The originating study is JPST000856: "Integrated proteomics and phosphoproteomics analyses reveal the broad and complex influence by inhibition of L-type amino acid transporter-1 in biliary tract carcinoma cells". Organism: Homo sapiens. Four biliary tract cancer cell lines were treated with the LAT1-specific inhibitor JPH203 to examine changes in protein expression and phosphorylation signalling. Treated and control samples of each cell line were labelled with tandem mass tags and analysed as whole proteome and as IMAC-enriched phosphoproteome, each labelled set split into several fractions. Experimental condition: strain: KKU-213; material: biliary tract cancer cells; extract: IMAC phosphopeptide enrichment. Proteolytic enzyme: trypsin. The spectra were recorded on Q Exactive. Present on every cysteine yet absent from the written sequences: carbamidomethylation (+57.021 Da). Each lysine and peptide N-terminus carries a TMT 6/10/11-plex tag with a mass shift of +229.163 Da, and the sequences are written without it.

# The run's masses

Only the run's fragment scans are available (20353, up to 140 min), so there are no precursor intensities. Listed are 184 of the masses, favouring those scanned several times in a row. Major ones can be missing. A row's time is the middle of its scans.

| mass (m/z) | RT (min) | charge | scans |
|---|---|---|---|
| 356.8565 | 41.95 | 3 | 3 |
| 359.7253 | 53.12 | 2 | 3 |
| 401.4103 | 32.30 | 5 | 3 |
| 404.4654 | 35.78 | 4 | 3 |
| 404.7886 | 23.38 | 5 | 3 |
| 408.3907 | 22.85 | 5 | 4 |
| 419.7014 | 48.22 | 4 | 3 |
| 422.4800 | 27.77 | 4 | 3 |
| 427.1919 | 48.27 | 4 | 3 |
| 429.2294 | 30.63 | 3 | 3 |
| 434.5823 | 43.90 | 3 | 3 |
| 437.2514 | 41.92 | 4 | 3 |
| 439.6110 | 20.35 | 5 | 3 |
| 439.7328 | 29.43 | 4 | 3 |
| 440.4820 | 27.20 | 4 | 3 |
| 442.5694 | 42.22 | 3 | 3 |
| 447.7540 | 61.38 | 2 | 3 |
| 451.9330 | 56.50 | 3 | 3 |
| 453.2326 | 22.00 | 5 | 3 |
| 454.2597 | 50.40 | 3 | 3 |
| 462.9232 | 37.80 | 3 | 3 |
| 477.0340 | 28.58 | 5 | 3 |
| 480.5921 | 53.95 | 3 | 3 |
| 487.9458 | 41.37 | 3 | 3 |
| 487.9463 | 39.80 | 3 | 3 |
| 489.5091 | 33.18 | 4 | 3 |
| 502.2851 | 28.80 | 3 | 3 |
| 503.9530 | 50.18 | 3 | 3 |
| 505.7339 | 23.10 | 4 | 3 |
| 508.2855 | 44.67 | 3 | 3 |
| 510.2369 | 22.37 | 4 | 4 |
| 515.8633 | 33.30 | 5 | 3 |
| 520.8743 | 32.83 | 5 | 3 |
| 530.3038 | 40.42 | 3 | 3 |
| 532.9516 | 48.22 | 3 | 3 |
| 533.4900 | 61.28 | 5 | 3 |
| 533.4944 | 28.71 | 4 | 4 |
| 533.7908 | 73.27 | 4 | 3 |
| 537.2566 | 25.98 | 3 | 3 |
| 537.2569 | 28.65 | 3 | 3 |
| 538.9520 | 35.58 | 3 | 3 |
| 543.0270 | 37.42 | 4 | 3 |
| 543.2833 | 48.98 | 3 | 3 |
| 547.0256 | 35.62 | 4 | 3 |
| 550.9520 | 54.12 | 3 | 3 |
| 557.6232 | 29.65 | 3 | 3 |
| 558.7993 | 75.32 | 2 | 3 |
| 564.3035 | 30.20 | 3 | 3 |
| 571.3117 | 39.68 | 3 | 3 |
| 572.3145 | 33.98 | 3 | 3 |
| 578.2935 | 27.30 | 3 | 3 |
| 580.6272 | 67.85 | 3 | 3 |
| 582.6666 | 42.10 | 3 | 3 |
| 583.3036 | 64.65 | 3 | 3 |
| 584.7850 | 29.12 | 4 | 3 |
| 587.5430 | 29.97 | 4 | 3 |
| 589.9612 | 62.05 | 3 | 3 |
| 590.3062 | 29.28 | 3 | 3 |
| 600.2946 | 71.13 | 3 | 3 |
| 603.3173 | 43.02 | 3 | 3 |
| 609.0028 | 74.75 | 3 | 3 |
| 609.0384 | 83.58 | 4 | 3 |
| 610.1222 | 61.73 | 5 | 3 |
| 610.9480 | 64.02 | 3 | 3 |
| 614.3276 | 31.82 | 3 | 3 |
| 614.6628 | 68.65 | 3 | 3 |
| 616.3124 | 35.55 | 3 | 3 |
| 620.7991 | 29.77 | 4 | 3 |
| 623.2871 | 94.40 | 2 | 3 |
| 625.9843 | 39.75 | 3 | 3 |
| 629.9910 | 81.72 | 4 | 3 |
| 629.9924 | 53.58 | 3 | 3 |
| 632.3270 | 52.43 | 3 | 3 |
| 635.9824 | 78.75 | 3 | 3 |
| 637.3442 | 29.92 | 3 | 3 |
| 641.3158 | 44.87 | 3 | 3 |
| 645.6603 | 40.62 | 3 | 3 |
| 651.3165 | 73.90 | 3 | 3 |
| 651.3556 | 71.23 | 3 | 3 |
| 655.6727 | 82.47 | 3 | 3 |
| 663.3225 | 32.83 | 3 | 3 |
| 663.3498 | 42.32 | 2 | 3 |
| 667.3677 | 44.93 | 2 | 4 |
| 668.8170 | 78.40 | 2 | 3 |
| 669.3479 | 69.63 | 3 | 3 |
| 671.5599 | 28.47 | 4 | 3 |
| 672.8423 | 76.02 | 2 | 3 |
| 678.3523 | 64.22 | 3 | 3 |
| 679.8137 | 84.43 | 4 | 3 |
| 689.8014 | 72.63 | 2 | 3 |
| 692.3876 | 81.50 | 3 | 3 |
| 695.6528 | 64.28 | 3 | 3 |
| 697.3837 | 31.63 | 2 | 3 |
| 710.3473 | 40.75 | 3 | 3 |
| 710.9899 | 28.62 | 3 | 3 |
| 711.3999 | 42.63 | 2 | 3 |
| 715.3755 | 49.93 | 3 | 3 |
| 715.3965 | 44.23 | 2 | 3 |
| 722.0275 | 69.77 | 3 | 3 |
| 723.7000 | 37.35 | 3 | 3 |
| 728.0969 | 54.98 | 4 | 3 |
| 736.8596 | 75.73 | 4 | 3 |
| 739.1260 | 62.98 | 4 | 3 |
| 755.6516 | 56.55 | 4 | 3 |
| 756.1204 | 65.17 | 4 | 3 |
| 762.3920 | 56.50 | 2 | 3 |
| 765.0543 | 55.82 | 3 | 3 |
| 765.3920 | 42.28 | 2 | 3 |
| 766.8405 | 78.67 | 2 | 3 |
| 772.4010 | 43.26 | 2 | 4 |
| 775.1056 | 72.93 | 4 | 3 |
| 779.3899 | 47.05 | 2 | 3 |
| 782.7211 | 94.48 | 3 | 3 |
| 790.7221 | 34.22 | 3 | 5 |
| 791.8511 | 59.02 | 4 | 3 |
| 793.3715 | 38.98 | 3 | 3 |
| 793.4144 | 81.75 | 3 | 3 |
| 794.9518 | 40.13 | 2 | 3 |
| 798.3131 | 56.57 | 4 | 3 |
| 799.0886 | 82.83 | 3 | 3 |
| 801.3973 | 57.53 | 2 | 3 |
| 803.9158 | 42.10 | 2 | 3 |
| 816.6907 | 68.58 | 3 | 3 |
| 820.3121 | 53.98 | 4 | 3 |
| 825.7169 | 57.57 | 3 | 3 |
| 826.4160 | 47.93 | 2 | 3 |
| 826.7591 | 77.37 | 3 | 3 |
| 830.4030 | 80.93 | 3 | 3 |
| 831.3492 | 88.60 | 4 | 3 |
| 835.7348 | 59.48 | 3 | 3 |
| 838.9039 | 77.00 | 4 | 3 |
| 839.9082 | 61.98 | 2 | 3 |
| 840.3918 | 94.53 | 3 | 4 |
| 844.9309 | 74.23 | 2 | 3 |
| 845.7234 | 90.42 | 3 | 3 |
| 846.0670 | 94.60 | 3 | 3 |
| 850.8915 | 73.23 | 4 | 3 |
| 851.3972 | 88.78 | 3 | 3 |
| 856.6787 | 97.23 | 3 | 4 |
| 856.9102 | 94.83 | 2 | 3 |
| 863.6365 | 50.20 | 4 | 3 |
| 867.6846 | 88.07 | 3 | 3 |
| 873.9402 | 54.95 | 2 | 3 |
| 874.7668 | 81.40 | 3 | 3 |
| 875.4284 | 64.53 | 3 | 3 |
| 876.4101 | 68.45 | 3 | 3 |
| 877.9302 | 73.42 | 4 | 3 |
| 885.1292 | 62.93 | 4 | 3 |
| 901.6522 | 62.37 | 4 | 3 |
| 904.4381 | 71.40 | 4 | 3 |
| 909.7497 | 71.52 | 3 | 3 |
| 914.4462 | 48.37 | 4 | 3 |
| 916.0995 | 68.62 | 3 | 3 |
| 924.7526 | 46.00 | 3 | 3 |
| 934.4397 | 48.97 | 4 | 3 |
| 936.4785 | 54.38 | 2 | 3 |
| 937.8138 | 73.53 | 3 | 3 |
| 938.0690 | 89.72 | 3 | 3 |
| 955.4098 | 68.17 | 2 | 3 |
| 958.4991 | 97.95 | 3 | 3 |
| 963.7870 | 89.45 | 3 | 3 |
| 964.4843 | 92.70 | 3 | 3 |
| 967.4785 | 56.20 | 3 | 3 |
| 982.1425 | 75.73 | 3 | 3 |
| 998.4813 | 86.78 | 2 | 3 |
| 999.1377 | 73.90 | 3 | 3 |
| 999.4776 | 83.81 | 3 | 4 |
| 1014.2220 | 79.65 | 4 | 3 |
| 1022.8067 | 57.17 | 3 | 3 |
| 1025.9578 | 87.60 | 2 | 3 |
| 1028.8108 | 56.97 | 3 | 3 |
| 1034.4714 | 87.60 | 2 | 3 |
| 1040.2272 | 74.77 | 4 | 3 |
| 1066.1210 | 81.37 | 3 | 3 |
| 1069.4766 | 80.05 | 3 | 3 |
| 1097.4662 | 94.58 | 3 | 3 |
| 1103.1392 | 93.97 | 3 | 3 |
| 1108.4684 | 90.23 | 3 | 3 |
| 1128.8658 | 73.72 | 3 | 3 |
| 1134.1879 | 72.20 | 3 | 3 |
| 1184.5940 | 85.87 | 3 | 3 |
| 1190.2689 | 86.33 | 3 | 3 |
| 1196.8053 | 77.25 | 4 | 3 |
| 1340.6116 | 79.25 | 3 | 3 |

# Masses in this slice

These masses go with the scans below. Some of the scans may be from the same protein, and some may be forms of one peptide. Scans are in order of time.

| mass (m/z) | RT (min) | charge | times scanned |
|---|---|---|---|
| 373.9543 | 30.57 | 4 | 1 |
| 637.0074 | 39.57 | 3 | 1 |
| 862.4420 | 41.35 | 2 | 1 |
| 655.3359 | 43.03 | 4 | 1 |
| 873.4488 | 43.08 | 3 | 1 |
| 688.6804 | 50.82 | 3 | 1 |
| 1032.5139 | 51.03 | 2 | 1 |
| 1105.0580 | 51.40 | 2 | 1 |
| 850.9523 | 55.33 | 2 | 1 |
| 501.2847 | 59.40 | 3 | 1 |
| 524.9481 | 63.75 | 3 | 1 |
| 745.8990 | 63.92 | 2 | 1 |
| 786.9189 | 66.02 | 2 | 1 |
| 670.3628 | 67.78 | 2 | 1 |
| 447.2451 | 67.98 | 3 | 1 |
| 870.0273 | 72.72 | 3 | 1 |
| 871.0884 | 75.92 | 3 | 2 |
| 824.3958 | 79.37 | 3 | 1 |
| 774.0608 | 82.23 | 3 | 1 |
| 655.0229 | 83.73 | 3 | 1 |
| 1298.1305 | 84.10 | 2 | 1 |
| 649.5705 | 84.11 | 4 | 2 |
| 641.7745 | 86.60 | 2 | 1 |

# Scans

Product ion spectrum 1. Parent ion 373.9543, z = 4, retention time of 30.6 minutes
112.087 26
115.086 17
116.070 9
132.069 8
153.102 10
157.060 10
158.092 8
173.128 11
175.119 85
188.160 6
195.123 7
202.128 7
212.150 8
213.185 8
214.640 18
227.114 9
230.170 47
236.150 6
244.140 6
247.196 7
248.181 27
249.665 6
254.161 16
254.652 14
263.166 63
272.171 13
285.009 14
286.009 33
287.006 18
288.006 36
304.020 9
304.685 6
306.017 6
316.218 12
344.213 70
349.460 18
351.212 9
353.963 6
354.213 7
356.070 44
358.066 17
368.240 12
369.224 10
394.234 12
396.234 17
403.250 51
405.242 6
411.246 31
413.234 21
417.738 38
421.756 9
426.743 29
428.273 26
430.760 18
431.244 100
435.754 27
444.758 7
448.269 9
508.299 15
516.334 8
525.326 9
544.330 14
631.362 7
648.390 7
Annotated peaks:
ion	m/z
imm(R-NH3)	112.087
y1-NH3	158.092
y1	175.119
y3²⁺	214.640
tag ion	230.170
internal SR	244.140
internal PR	254.161
y4-NH3²⁺	254.652
y4²⁺	263.166
y5-H3PO4²⁺	304.685
a1	316.218
b1	344.213
precursor-H3PO4⁴⁺	349.460
internal PPR	351.212
b5²⁺	394.234
a2	403.250
y3-NH3	411.246
b2-H2O	413.234
y3	428.273
b2	431.244
b6-H3PO4²⁺	435.754
y4-NH3	508.299
a3	516.334
y4	525.326
b3	544.330
b4	631.362
Putative peptide: NSISRT[Phospho]PPRR, probability 99%

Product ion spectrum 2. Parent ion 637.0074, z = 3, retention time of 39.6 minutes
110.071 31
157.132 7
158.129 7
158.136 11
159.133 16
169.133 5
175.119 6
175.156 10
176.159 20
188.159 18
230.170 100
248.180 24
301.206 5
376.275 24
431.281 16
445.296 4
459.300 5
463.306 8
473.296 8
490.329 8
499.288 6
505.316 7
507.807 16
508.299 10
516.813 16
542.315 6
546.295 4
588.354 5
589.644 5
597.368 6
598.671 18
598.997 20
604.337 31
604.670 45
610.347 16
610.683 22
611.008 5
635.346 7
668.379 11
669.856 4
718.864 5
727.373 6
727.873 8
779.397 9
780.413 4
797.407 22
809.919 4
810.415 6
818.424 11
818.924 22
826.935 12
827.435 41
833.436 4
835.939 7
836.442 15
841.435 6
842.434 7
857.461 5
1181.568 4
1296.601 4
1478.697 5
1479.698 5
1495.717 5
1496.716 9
Annotated peaks:
ion	m/z
tag ion	230.170
y1	376.275
b2	473.296
b4²⁺	499.288
y2	505.316
b5-H3PO4²⁺	507.807
b3-H3PO4	542.315
precursor-H3PO4³⁺	604.337
precursor-H3PO4³⁺ 13C	604.670
y6²⁺	635.346
y3	668.379
y7-H3PO4²⁺	669.856
y7²⁺	718.864
y4-NH3	780.413
Putative peptide: SRS[Phospho]KDEYEK, probability 85% / S[Phospho]RSKDEYEK, probability 10%
The site of the modification is ambiguous.

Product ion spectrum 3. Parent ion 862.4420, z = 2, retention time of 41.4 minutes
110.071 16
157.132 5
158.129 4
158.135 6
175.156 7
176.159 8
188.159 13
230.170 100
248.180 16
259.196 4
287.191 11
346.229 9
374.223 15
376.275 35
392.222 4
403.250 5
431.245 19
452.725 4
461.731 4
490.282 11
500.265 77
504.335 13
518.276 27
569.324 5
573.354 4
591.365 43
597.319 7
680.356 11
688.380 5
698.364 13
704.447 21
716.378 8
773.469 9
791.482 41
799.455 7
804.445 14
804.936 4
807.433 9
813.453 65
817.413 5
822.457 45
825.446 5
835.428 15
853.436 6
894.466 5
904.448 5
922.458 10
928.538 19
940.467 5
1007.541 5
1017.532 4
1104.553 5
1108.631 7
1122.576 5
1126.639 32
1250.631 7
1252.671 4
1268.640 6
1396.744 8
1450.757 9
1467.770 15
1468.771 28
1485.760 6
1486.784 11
Annotated peaks:
ion	m/z
imm(H)	110.071
tag ion	230.170
a1	259.196
b1	287.191
a2	346.229
b2	374.223
y1	376.275
a3	403.250
b3	431.245
b8-H3PO4²⁺	461.731
b4-H3PO4	500.265
y2	504.335
b9-H3PO4²⁺	518.276
y3-H2O	573.354
y3	591.365
b5-H3PO4	597.319
b6-H3PO4	698.364
y4	704.447
y5-H2O	773.469
y5	791.482
precursor-H3PO4²⁺	813.453
b7-H3PO4	835.428
precursor-H2O²⁺	853.436
b8-H3PO4	922.458
y6	928.538
y8-H2O	1108.631
b10-H3PO4	1122.576
y8	1126.639
b11-H3PO4	1250.631
y10-H3PO4	1252.671
Putative peptide: GSGS[Phospho]PTHSLSQK, probability 85% / GSGSPT[Phospho]HSLSQK, probability 10%
The site of the modification is ambiguous.

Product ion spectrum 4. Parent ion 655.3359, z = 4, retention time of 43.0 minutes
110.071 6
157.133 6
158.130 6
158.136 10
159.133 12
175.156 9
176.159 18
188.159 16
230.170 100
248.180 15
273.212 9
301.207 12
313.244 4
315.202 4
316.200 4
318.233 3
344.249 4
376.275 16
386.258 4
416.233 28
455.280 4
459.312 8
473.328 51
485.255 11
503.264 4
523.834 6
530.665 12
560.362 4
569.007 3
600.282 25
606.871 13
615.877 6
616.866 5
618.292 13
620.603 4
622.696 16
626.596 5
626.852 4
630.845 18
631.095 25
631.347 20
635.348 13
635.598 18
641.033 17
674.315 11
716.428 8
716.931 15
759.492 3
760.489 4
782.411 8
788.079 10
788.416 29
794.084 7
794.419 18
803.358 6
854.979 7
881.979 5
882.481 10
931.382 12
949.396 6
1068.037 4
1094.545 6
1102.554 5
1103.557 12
Annotated peaks:
ion	m/z
tag ion	230.170
a1	273.212
b1	301.207
y1	376.275
b2	416.233
y4²⁺	459.312
y2	473.328
b3-H2O	485.255
b3	503.264
y5²⁺	523.834
y8³⁺	530.665
y9³⁺	569.007
b4-H2O	600.282
y7²⁺	616.866
b4	618.292
precursor-H3PO4⁴⁺	630.845
precursor-H3PO4⁴⁺ 13C	631.095
precursor-H3PO4⁴⁺ 13C2	631.347
b7-H3PO4	931.382
Putative peptide: ADSDS[Phospho]EDKGEESKPK, probability 85%

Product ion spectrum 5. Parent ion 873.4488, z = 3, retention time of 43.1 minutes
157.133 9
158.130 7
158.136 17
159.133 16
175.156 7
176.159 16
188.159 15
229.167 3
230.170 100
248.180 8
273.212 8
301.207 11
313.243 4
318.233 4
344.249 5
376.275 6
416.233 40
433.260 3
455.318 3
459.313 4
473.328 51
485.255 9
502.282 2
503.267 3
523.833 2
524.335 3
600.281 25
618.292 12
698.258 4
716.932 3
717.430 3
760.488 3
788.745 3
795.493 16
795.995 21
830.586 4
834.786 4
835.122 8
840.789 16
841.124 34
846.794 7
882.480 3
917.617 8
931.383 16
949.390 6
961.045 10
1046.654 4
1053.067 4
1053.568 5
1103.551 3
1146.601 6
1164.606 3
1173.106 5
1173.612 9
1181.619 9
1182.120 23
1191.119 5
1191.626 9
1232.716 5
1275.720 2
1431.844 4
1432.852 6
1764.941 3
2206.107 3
The same neutral mass as scan 4, at another charge and at about the same time. Shared peaks include scan 4's b1, b2, b3, b4, y1, y2, y4²⁺ and y5²⁺.
Annotated peaks:
ion	m/z
tag ion	230.170
a1	273.212
b1	301.207
y1	376.275
b2	416.233
y2-H2O	455.318
y4²⁺	459.313
y2	473.328
b3-H2O	485.255
b3	503.267
y5²⁺	523.833
y5²⁺ 13C	524.335
b4-H2O	600.281
b4	618.292
y8²⁺	795.493
y8²⁺ 13C	795.995
y3	830.586
precursor-H3PO4³⁺	840.789
precursor-H3PO4³⁺ 13C	841.124
y4	917.617
b7-H3PO4	931.383
y5	1046.654
y13-H3PO4²⁺	1053.067
y13-H3PO4²⁺ 13C	1053.568
y7	1232.716
Putative peptide: ADSDS[Phospho]EDKGEESKPK, probability 60% / ADS[Phospho]DSEDKGEESKPK, probability 40%
The site of the modification is ambiguous.

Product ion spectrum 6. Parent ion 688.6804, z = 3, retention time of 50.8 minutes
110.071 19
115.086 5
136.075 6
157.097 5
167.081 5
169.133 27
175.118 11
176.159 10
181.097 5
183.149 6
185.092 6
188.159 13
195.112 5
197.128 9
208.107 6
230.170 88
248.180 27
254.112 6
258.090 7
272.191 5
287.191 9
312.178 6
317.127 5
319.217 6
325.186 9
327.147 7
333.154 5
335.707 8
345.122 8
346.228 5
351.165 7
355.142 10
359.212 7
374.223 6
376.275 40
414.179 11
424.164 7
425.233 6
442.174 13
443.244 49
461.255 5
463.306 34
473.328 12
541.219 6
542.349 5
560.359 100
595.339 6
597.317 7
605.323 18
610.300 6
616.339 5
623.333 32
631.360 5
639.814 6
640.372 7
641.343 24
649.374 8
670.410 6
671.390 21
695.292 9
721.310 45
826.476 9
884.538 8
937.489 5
Annotated peaks:
ion	m/z
internal SP-CO	157.097
internal SP-H2O	167.081
internal PV-CO	169.133
internal SP	185.092
internal PP	195.112
internal PV	197.128
tag ion	230.170
internal PC	258.090
b1	287.191
internal PVQ	325.186
y4-H2O²⁺	335.707
internal PCS	345.122
a2	346.228
internal PPC	355.142
b2	374.223
y1	376.275
internal PPCS	442.174
b3-H3PO4	443.244
y2	463.306
b3	541.219
y3-H2O	542.349
y3	560.359
b5-H3PO4	641.343
y4-H2O	670.410
y4-NH3	671.390
b5-H2O	721.310
y6	884.538
Putative peptide: GSS[Phospho]PTPPCSPVQPSK, probability 80% / GSSPT[Phospho]PPCSPVQPSK, probability 15%
The site of the modification is ambiguous.

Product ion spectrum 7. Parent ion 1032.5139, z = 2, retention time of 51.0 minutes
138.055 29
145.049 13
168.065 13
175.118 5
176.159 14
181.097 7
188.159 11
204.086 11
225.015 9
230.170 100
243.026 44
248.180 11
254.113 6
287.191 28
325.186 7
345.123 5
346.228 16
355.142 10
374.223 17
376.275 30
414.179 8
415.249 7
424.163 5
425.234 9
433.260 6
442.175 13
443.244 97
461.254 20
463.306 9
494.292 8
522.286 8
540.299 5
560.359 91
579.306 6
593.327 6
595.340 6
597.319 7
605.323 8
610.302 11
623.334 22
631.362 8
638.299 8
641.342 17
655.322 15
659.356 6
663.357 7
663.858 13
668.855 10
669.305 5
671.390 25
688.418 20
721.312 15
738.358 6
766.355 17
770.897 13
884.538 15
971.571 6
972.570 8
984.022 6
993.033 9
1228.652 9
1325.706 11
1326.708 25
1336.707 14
Annotated peaks:
ion	m/z
tag ion	230.170
b1	287.191
internal PVQ	325.186
internal PCS	345.123
a2	346.228
internal PPC	355.142
b2	374.223
y1	376.275
a3	433.260
internal PPCS	442.175
b3-H2O	443.244
b3	461.254
y2	463.306
b4-H2O	540.299
y3	560.359
internal PPCSPV	638.299
b5-H3PO4	641.342
y10²⁺	663.357
internal PCSPVQ	669.305
y4-NH3	671.390
y4	688.418
b5-H2O	721.312
y6	884.538
y7	971.571
y9	1228.652
y10	1325.706
Putative peptide: GSSPT[Phospho]PPCSPVQPSK, probability 55% / GSS[Phospho]PTPPCSPVQPSK, probability 40%
The site of the modification is ambiguous.

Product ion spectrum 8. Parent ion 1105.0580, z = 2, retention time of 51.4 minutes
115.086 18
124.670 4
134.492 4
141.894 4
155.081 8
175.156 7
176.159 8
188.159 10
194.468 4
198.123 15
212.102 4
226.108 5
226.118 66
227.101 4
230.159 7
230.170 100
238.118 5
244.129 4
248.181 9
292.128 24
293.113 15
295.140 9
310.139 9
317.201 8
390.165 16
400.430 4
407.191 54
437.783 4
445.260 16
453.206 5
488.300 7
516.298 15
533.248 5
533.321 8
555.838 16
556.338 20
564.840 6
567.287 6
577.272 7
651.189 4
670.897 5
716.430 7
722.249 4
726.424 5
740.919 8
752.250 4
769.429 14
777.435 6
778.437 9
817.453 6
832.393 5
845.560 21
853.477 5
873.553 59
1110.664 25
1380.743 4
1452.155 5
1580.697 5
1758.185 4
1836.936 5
Annotated peaks:
ion	m/z
internal PGG	212.102
internal GPA	226.118
tag ion	230.170
y2-H2O	292.128
y2-NH3	293.113
y2	310.139
b1	317.201
y3-NH3	390.165
y3	407.191
b2	445.260
a3	488.300
b3	516.298
b14-H3PO4²⁺	817.453
a4	845.560
b4	873.553
b7-H3PO4	1110.664
Putative peptide: SQAKPGT[Phospho]PGGTGGPAPQY, probability 80% / SQAKPGTPGGT[Phospho]GGPAPQY, probability 5%
The site of the modification is ambiguous.

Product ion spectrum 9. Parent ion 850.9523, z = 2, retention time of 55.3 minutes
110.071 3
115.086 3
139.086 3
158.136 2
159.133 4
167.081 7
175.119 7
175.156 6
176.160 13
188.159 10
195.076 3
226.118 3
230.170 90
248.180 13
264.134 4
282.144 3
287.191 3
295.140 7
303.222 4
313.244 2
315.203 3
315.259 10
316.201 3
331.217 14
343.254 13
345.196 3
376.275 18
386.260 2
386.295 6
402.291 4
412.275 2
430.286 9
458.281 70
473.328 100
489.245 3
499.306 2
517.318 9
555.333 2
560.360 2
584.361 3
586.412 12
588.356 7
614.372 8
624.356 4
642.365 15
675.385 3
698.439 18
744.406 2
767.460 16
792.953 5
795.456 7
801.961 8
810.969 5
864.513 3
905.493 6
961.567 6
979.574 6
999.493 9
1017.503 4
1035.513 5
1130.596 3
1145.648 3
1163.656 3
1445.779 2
Annotated peaks:
ion	m/z
tag ion	230.170
a1	303.222
b1	331.217
y1	376.275
a2	402.291
b2-H2O	412.275
b2	430.286
y2	473.328
b3-H2O	499.306
b3	517.318
a4	560.360
y3	586.412
b4	588.356
b5	675.385
b6-H3PO4	744.406
precursor-H3PO4²⁺	801.961
b9-H3PO4	1017.503
b10-H3PO4	1130.596
Putative peptide: TVSASS[Phospho]TGDLPK, probability 65% / TVSASST[Phospho]GDLPK, probability 20%
The site of the modification is ambiguous.

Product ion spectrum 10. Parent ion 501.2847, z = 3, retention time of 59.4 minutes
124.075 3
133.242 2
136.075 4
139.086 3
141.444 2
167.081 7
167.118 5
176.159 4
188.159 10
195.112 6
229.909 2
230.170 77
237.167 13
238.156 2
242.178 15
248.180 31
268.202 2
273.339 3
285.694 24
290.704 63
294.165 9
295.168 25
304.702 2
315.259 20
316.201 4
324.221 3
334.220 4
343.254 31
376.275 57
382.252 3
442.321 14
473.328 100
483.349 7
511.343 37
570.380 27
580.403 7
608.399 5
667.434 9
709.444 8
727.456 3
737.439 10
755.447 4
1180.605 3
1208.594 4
Annotated peaks:
ion	m/z
internal PP-CO	167.118
internal PP	195.112
tag ion	230.170
y2²⁺	237.167
y3²⁺	285.694
a1	315.259
y4²⁺	334.220
b1	343.254
y1	376.275
b2	442.321
y2	473.328
b3-H3PO4	511.343
y3	570.380
b4-H3PO4	608.399
y4	667.434
b5-H3PO4	737.439
Putative peptide: LVS[Phospho]PEPPPK, probability 99%

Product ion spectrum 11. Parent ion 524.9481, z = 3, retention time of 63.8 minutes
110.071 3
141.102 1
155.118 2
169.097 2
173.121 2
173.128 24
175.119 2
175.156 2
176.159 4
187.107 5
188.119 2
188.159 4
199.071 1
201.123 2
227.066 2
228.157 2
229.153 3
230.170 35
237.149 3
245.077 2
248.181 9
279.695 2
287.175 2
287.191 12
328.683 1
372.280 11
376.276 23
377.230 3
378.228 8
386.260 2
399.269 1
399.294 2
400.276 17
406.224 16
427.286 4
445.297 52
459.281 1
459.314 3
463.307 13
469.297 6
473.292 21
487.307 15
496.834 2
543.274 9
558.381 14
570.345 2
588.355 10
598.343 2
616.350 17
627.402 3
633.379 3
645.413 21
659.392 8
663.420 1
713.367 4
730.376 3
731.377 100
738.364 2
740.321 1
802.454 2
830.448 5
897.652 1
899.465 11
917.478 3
Annotated peaks:
ion	m/z
internal VS-H2O	169.097
internal LS-CO	173.128
internal VS	187.107
internal LS	201.123
internal ED-H2O	227.066
tag ion	230.170
internal ED	245.077
y3-H3PO4²⁺	279.695
b1	287.191
y3²⁺	328.683
a2	372.280
y1	376.276
b2	400.276
y2-H3PO4	445.297
a3	459.314
b3-H2O	469.297
b3	487.307
y2	543.274
y3-H3PO4	558.381
a4	588.355
b4-H2O	598.343
b4	616.350
y4-H3PO4	645.413
b5-H2O	713.367
b5	731.377
a6	802.454
b6	830.448
b7-H2O	899.465
b7	917.478
Putative peptide: GLSEDVSIS[Phospho]K, probability 99%

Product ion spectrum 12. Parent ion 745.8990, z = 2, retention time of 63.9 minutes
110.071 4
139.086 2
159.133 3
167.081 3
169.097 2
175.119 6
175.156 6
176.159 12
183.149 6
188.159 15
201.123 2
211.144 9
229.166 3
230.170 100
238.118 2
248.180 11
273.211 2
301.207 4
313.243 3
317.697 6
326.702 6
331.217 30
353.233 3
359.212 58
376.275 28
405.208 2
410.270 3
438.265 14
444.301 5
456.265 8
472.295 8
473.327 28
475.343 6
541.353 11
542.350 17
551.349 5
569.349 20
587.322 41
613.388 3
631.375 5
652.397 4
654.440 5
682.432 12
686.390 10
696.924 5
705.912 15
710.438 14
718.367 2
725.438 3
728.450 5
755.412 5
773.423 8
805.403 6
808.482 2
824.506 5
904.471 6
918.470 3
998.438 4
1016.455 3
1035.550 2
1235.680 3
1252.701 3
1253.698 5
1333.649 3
Annotated peaks:
ion	m/z
tag ion	230.170
a1	331.217
b1	359.212
y1	376.275
a2	444.301
b2	472.295
y2	475.343
b3	587.322
b4	686.390
y3	718.367
b5-H2O	755.412
b5	773.423
y4	805.403
y5	904.471
b6-H2O	998.438
b6	1016.455
Putative peptide: EIDVSY[Phospho]VK, probability 99%

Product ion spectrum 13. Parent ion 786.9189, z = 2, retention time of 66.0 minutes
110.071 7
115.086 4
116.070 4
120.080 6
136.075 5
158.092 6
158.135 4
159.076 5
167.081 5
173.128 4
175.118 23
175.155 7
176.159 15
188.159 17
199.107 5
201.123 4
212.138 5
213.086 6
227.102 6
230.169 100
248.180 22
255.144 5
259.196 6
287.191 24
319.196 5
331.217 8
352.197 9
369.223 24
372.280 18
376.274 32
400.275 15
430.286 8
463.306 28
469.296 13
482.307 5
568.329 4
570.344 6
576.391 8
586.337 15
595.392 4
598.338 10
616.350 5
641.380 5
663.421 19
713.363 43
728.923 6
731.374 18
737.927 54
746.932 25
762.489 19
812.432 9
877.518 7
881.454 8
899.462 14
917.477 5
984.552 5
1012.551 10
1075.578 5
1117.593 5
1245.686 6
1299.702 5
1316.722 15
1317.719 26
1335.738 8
The same neutral mass as scan 11, at another charge, but 2 min later. A modification may sit on another residue here, which would move the fragments between the two sites. Shared peaks include that scan's b1, b2 and y1.
Annotated peaks:
ion	m/z
internal SI-CO	173.128
internal SI	201.123
tag ion	230.169
a1	259.196
b1	287.191
a2	372.280
y1	376.274
b2	400.275
y2	463.306
b3-H3PO4	469.296
y3	576.391
b4-H3PO4	598.338
y4	663.421
b5-H3PO4	713.363
precursor-H3PO4²⁺	737.927
y5	762.489
b6-H3PO4	812.432
y6	877.518
b7-H3PO4	899.462
b8-H3PO4	1012.551
y8-H3PO4	1075.578
Putative peptide: GLS[Phospho]EDVSISK, probability 99%

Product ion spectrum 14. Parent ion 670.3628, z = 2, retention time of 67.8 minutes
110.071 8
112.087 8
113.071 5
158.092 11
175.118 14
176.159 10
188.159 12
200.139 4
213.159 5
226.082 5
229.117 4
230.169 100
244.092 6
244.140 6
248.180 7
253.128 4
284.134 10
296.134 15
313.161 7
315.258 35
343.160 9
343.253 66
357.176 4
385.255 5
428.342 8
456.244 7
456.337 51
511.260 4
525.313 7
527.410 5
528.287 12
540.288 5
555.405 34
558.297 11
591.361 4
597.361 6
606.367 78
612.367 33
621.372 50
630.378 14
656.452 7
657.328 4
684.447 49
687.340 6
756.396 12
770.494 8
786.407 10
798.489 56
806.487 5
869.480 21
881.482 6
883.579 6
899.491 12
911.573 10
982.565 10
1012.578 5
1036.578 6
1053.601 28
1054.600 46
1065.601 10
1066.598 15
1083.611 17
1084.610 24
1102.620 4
Annotated peaks:
ion	m/z
imm(R-NH3)	112.087
y1-NH3	158.092
y1	175.118
internal IV	213.159
internal EN-H2O	226.082
internal VE	229.117
tag ion	230.169
internal EN	244.092
y2-H3PO4	244.140
a1	315.258
internal VEN	343.160
b1	343.253
internal ENL	357.176
a2	428.342
internal IVEN	456.244
b2	456.337
a3	527.410
b3	555.405
y5-H3PO4	558.297
precursor-H3PO4²⁺	621.372
a4	656.452
b4	684.447
y6-H3PO4	687.340
a5	770.494
y7-H3PO4	786.407
b5	798.489
a6	883.579
y8-H3PO4	899.491
b6	911.573
Putative peptide: LIVENLSS[Phospho]R, probability 90% / LIVENLS[Phospho]SR, probability 5%
The site of the modification is ambiguous.

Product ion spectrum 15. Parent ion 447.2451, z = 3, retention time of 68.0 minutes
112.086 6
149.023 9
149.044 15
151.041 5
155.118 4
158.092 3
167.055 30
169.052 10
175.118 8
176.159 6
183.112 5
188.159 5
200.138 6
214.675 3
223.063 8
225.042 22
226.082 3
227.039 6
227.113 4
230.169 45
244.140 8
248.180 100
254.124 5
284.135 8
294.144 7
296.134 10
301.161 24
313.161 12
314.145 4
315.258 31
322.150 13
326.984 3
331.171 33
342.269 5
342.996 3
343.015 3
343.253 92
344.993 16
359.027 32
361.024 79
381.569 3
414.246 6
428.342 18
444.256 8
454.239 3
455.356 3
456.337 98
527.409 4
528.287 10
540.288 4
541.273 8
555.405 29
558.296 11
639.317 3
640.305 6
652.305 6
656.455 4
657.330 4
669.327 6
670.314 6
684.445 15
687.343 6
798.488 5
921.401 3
The same neutral mass as scan 14, at another charge and at about the same time. Recurring here: scan 14's b1, b2, b3, b4, b5 and y1.
Annotated peaks:
ion	m/z
imm(R-NH3)	112.086
y1-NH3	158.092
y1	175.118
tag ion	230.169
y2-H3PO4	244.140
a1	315.258
y3-H3PO4	331.171
b1	343.253
a2	428.342
y4-H3PO4	444.256
b2	456.337
a3	527.409
b3	555.405
y5-H3PO4	558.296
a4	656.455
b4	684.445
y6-H3PO4	687.343
b5	798.488
Putative peptide: LIVENLSS[Phospho]R, probability 90% / LIVENLS[Phospho]SR, probability 10%
The site of the modification is ambiguous.

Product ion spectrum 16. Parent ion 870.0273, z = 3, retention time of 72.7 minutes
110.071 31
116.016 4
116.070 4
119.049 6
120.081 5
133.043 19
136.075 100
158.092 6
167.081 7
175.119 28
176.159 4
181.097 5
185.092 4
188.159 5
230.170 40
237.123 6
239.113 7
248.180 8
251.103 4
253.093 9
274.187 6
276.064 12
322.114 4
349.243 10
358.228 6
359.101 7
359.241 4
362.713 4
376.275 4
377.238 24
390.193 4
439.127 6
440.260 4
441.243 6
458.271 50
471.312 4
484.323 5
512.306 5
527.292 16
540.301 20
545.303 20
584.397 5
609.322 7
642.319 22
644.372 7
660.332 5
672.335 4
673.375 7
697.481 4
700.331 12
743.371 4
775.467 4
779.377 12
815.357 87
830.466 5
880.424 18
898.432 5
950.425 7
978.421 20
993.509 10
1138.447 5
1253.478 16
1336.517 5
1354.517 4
Annotated peaks:
ion	m/z
imm(H)	110.071
imm(F)	120.081
imm(C(cam))	133.043
imm(Y)	136.075
y1-NH3	158.092
internal PS-H2O	167.081
y1	175.119
internal PS	185.092
tag ion	230.170
internal TH	239.113
internal HD	253.093
y2	274.187
internal CD	276.064
a1	349.243
b1	377.238
y7-H3PO4²⁺	390.193
internal YCD	439.127
y4-H2O	440.260
y4-NH3	441.243
y4	458.271
a2	512.306
y5-H3PO4	527.292
b2	540.301
y6-H3PO4	642.319
a3	672.335
b3	700.331
y7-H3PO4	779.377
b4	815.357
y8-H3PO4	880.424
a5	950.425
b5	978.421
y9-H3PO4	993.509
b6	1138.447
b7	1253.478
b8-H2O	1336.517
b8	1354.517
Putative peptide: FYCDYCDTYLTHDS[Phospho]PSVR, probability 98%

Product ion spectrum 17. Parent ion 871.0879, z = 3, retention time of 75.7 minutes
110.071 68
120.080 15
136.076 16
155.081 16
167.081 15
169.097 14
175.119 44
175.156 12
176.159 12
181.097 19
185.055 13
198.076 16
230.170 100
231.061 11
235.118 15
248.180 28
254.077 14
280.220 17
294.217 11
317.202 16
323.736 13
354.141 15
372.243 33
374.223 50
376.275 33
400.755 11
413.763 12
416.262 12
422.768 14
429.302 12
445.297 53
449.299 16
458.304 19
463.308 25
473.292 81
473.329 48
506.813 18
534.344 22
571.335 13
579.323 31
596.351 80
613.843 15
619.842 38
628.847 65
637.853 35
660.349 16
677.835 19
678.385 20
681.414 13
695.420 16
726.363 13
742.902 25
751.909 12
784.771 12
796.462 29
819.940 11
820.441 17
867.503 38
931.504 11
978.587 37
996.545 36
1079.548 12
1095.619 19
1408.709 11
Annotated peaks:
ion	m/z
y1	175.119
tag ion	230.170
b1²⁺	294.217
b3-H3PO4²⁺	372.243
y3	416.262
b4-H3PO4²⁺	422.768
y5-CH4SO	596.351
y5	660.349
b8-H3PO4²⁺	677.835
y6-CH4SO	695.420
y7-CH4SO	796.462
y8-CH4SO	867.503
y8	931.504
y9-CH4SO	996.545
y10-CH4SO	1095.619
Putative peptide: KSS[Phospho]TVS[Phospho]EDVEATVPM[Oxidation]LQR, probability 50% / KS[Phospho]STVS[Phospho]EDVEATVPM[Oxidation]LQR, probability 15% / KSS[Phospho]TVSEDVEAT[Phospho]VPM[Oxidation]LQR, probability 10%
The site of the modification is ambiguous.

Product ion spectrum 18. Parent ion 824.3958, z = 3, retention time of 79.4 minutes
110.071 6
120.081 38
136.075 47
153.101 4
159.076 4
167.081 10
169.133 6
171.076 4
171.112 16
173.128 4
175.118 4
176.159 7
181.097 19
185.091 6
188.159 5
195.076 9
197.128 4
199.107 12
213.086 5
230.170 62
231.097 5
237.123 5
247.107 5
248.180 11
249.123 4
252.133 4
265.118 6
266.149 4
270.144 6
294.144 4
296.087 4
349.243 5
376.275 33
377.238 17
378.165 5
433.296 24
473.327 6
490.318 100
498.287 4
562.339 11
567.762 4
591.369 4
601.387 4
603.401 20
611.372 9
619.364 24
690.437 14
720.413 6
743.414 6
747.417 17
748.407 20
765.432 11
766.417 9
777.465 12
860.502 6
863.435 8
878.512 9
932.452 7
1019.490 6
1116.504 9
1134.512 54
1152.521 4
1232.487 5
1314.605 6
Annotated peaks:
ion	m/z
imm(F)	120.081
imm(Y)	136.075
internal LG	171.112
internal PT-H2O	181.097
internal DP-CO	185.091
internal PT	199.107
internal DP	213.086
tag ion	230.170
internal TY-CO	237.123
internal TY-H2O	247.107
internal TY	265.118
a1	349.243
y1	376.275
b1	377.238
y2	433.296
b2	490.318
a3	591.369
y4	603.401
b3	619.364
y5	690.437
a4	720.413
b4	748.407
y6	777.465
y7-H2O	860.502
b5	863.435
y7	878.512
b6-H3PO4	932.452
b7-H3PO4	1019.490
b8-H3PO4	1134.512
b8	1232.487
Putative peptide: FLEEN[Deamidated]S[Phospho]SDPTYTSSLGGK, probability 90%

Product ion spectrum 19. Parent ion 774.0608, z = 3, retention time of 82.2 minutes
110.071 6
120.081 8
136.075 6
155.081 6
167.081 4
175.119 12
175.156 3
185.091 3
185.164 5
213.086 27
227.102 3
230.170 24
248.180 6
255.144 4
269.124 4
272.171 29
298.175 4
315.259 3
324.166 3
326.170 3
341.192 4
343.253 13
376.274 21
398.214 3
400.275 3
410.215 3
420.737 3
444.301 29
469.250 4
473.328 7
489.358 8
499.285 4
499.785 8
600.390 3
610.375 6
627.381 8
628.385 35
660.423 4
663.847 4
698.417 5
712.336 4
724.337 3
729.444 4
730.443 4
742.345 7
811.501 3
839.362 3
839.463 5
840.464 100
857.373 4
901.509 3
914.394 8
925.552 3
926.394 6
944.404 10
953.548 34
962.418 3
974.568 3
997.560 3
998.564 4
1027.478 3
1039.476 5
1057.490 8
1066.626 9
Annotated peaks:
ion	m/z
internal PS-H2O	167.081
y1	175.119
internal PS	185.091
internal PD	213.086
tag ion	230.170
y2-NH3	255.144
y2	272.171
a1	315.259
internal PDI	326.170
y3-H3PO4	341.192
b1	343.253
b2	444.301
a4	600.390
b4-H2O	610.375
b4	628.385
y7-H3PO4	742.345
b6	840.464
y8-H3PO4	857.373
a7	925.552
y9-H3PO4	944.404
b7	953.548
y10-H3PO4	1057.490
b8	1066.626
Putative peptide: LTPSPDIIVLSDNEASS[Phospho]PR, probability 95%

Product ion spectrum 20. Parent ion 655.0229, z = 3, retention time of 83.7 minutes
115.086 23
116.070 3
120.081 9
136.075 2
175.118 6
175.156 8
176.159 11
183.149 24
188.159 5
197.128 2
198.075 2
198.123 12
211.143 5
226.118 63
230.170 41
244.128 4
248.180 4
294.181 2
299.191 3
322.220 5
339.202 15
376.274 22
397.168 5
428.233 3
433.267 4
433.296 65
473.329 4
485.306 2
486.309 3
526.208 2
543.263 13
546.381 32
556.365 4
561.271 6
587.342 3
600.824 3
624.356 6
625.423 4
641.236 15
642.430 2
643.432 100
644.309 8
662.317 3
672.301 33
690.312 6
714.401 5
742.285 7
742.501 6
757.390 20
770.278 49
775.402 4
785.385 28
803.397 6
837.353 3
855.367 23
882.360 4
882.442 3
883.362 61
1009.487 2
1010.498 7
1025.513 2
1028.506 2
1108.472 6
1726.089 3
Annotated peaks: none made
Putative peptide: unassigned

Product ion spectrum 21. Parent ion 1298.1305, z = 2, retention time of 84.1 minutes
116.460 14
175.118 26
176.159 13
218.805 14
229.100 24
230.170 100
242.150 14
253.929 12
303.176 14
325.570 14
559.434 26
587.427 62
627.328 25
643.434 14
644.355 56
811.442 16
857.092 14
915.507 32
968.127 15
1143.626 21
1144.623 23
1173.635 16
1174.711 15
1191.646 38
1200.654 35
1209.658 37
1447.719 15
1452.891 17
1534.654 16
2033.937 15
Annotated peaks:
ion	m/z
y1	175.118
tag ion	230.170
y2	303.176
a1	559.434
b1	587.427
y5-NH3	627.328
y5	644.355
y8	915.507
y10	1143.626
y10 13C	1144.623
Putative peptide: KSS[Phospho]TVS[Phospho]EDVEATVPMLQR, probability 30% / KSST[Phospho]VS[Phospho]EDVEATVPMLQR, probability 20% / KSS[Phospho]T[Phospho]VSEDVEATVPMLQR, probability 15% / KS[Phospho]STVS[Phospho]EDVEATVPMLQR, probability 10%
The site of the modification is ambiguous.

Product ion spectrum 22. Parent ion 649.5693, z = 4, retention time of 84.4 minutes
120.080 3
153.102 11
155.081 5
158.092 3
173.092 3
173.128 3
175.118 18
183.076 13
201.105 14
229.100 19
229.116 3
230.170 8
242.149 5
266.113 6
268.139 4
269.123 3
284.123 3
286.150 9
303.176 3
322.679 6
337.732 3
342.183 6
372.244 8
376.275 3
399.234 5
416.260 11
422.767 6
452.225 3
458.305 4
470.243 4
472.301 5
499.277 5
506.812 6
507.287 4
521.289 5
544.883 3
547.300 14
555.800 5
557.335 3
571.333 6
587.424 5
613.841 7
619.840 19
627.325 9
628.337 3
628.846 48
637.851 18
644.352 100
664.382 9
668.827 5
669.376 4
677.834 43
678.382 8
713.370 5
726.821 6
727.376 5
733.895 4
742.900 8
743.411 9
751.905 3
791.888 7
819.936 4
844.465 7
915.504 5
Annotated peaks:
ion	m/z
internal AT-H2O	155.081
y1-NH3	158.092
internal AT	173.092
y1	175.118
internal PM-CO	201.105
internal PM	229.100
internal VE	229.116
tag ion	230.170
internal LQ	242.149
y2-NH3	286.150
y2	303.176
y5²⁺	322.679
b2²⁺	337.732
internal PML	342.183
b3-H3PO4²⁺	372.244
y3-NH3	399.234
y3	416.260
b4-H3PO4²⁺	422.767
internal PMLQ	470.243
b5-H3PO4²⁺	472.301
b5²⁺	521.289
y4	547.300
b6-H3PO4²⁺	555.800
b1	587.424
y5-NH3	627.325
y5	644.352
b8-H3PO4²⁺	677.834
b8²⁺	726.821
b10-H3PO4²⁺	791.888
y7	844.465
y8	915.504
Putative peptide: KSS[Phospho]TVS[Phospho]EDVEATVPMLQR, probability 75% / KS[Phospho]STVS[Phospho]EDVEATVPMLQR, probability 20%
The site of the modification is ambiguous.

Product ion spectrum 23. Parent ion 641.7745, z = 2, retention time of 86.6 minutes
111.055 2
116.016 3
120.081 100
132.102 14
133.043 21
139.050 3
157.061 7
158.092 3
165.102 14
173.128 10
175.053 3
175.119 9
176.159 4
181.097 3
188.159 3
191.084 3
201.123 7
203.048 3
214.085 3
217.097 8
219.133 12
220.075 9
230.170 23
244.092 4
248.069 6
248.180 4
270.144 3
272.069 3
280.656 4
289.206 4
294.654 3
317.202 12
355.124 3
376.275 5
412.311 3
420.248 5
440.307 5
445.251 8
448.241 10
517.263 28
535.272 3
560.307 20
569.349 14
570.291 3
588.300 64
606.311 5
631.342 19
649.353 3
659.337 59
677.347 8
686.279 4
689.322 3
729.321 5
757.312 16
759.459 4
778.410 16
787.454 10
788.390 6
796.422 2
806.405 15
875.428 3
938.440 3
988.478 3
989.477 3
Annotated peaks:
ion	m/z
imm(F)	120.081
y1	132.102
imm(C(cam))	133.043
y2-H2O	201.123
y2	219.133
internal CS-CO	220.075
tag ion	230.170
internal CS	248.069
a1	289.206
b1	317.202
a2	420.248
b2	448.241
b3-H3PO4	517.263
b4-H3PO4	588.300
b5-H3PO4	659.337
b4	686.279
a5	729.321
b5	757.312
b6-H3PO4	806.405
Putative peptide: SMS[Phospho]AAFCSL, probability 99%

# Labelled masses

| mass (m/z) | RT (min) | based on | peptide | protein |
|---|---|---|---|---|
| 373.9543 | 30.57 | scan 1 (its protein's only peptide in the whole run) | NSISRT[Phospho]PPRR | KATNB1 (rests on one peptide) |
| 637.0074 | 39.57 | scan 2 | SRS[Phospho]KDEYEK (site uncertain) | SRSF6 |
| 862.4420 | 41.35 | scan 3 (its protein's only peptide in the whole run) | GSGS[Phospho]PTHSLSQK (site uncertain) | PIMREG (rests on one peptide) |
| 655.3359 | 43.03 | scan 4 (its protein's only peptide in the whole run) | ADSDS[Phospho]EDKGEESKPK | CBX1 (rests on one peptide) |
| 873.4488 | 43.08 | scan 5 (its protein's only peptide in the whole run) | ADSDS[Phospho]EDKGEESKPK (site uncertain) | CBX1 (rests on one peptide) |
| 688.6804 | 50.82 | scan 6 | GSS[Phospho]PTPPCSPVQPSK (site uncertain) | STAU2 |
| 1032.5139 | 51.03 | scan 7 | GSSPT[Phospho]PPCSPVQPSK (site uncertain) | STAU2 |
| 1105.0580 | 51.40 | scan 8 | SQAKPGT[Phospho]PGGTGGPAPQY (site uncertain) | EPHB4 |
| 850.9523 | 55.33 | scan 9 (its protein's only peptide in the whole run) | TVSASS[Phospho]TGDLPK (site uncertain) | SRPK2 (rests on one peptide) |
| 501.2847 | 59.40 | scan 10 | LVS[Phospho]PEPPPK | EPB41L1 |
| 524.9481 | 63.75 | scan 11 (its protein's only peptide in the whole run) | GLSEDVSIS[Phospho]K | EFTUD2 (rests on one peptide) |
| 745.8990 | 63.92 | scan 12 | EIDVSY[Phospho]VK | EPHB4 |
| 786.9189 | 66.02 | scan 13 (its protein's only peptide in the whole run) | GLS[Phospho]EDVSISK | EFTUD2 (rests on one peptide) |
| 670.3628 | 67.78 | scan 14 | LIVENLSS[Phospho]R (site uncertain) | SRSF6 (or a close relative) |
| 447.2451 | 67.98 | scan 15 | LIVENLSS[Phospho]R (site uncertain) | SRSF6 (or a close relative) |
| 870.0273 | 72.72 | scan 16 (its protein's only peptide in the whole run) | FYCDYCDTYLTHDS[Phospho]PSVR | SNRPC (rests on one peptide) |
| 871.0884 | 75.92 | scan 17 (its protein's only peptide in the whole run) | KSS[Phospho]TVS[Phospho]EDVEATVPM[Oxidation]LQR (only a guess) | LRRC8A, if the peptide is right (rests on one peptide) |
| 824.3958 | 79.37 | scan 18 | FLEEN[Deamidated]S[Phospho]SDPTYTSSLGGK | EPHB4 |
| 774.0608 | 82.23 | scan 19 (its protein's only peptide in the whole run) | LTPSPDIIVLSDNEASS[Phospho]PR | GATAD2B (rests on one peptide) |
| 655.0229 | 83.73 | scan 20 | unlabelled | - |
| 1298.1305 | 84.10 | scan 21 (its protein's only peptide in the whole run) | KSS[Phospho]TVS[Phospho]EDVEATVPMLQR (only a guess) | LRRC8A, if the peptide is right (rests on one peptide) |
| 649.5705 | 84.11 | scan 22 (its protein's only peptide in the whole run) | KSS[Phospho]TVS[Phospho]EDVEATVPMLQR (site uncertain) | LRRC8A (rests on one peptide) |
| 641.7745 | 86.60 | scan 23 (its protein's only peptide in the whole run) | SMS[Phospho]AAFCSL | RIN1 (rests on one peptide) |

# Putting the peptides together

- Scans 2, 14 and 15: 2 peptides of Serine/arginine-rich splicing factor 6 (SRSF6, Q13247). These scans cover residues 112-120 and 263-271 of its 344 residues. 1 of the peptides could also come from a close relative.
- Scans 8, 12 and 18: 3 peptides of Ephrin type-B receptor 4 (EPHB4, P54760). These scans cover residues 609-616, 764-781 and 970-987 of its 987 residues.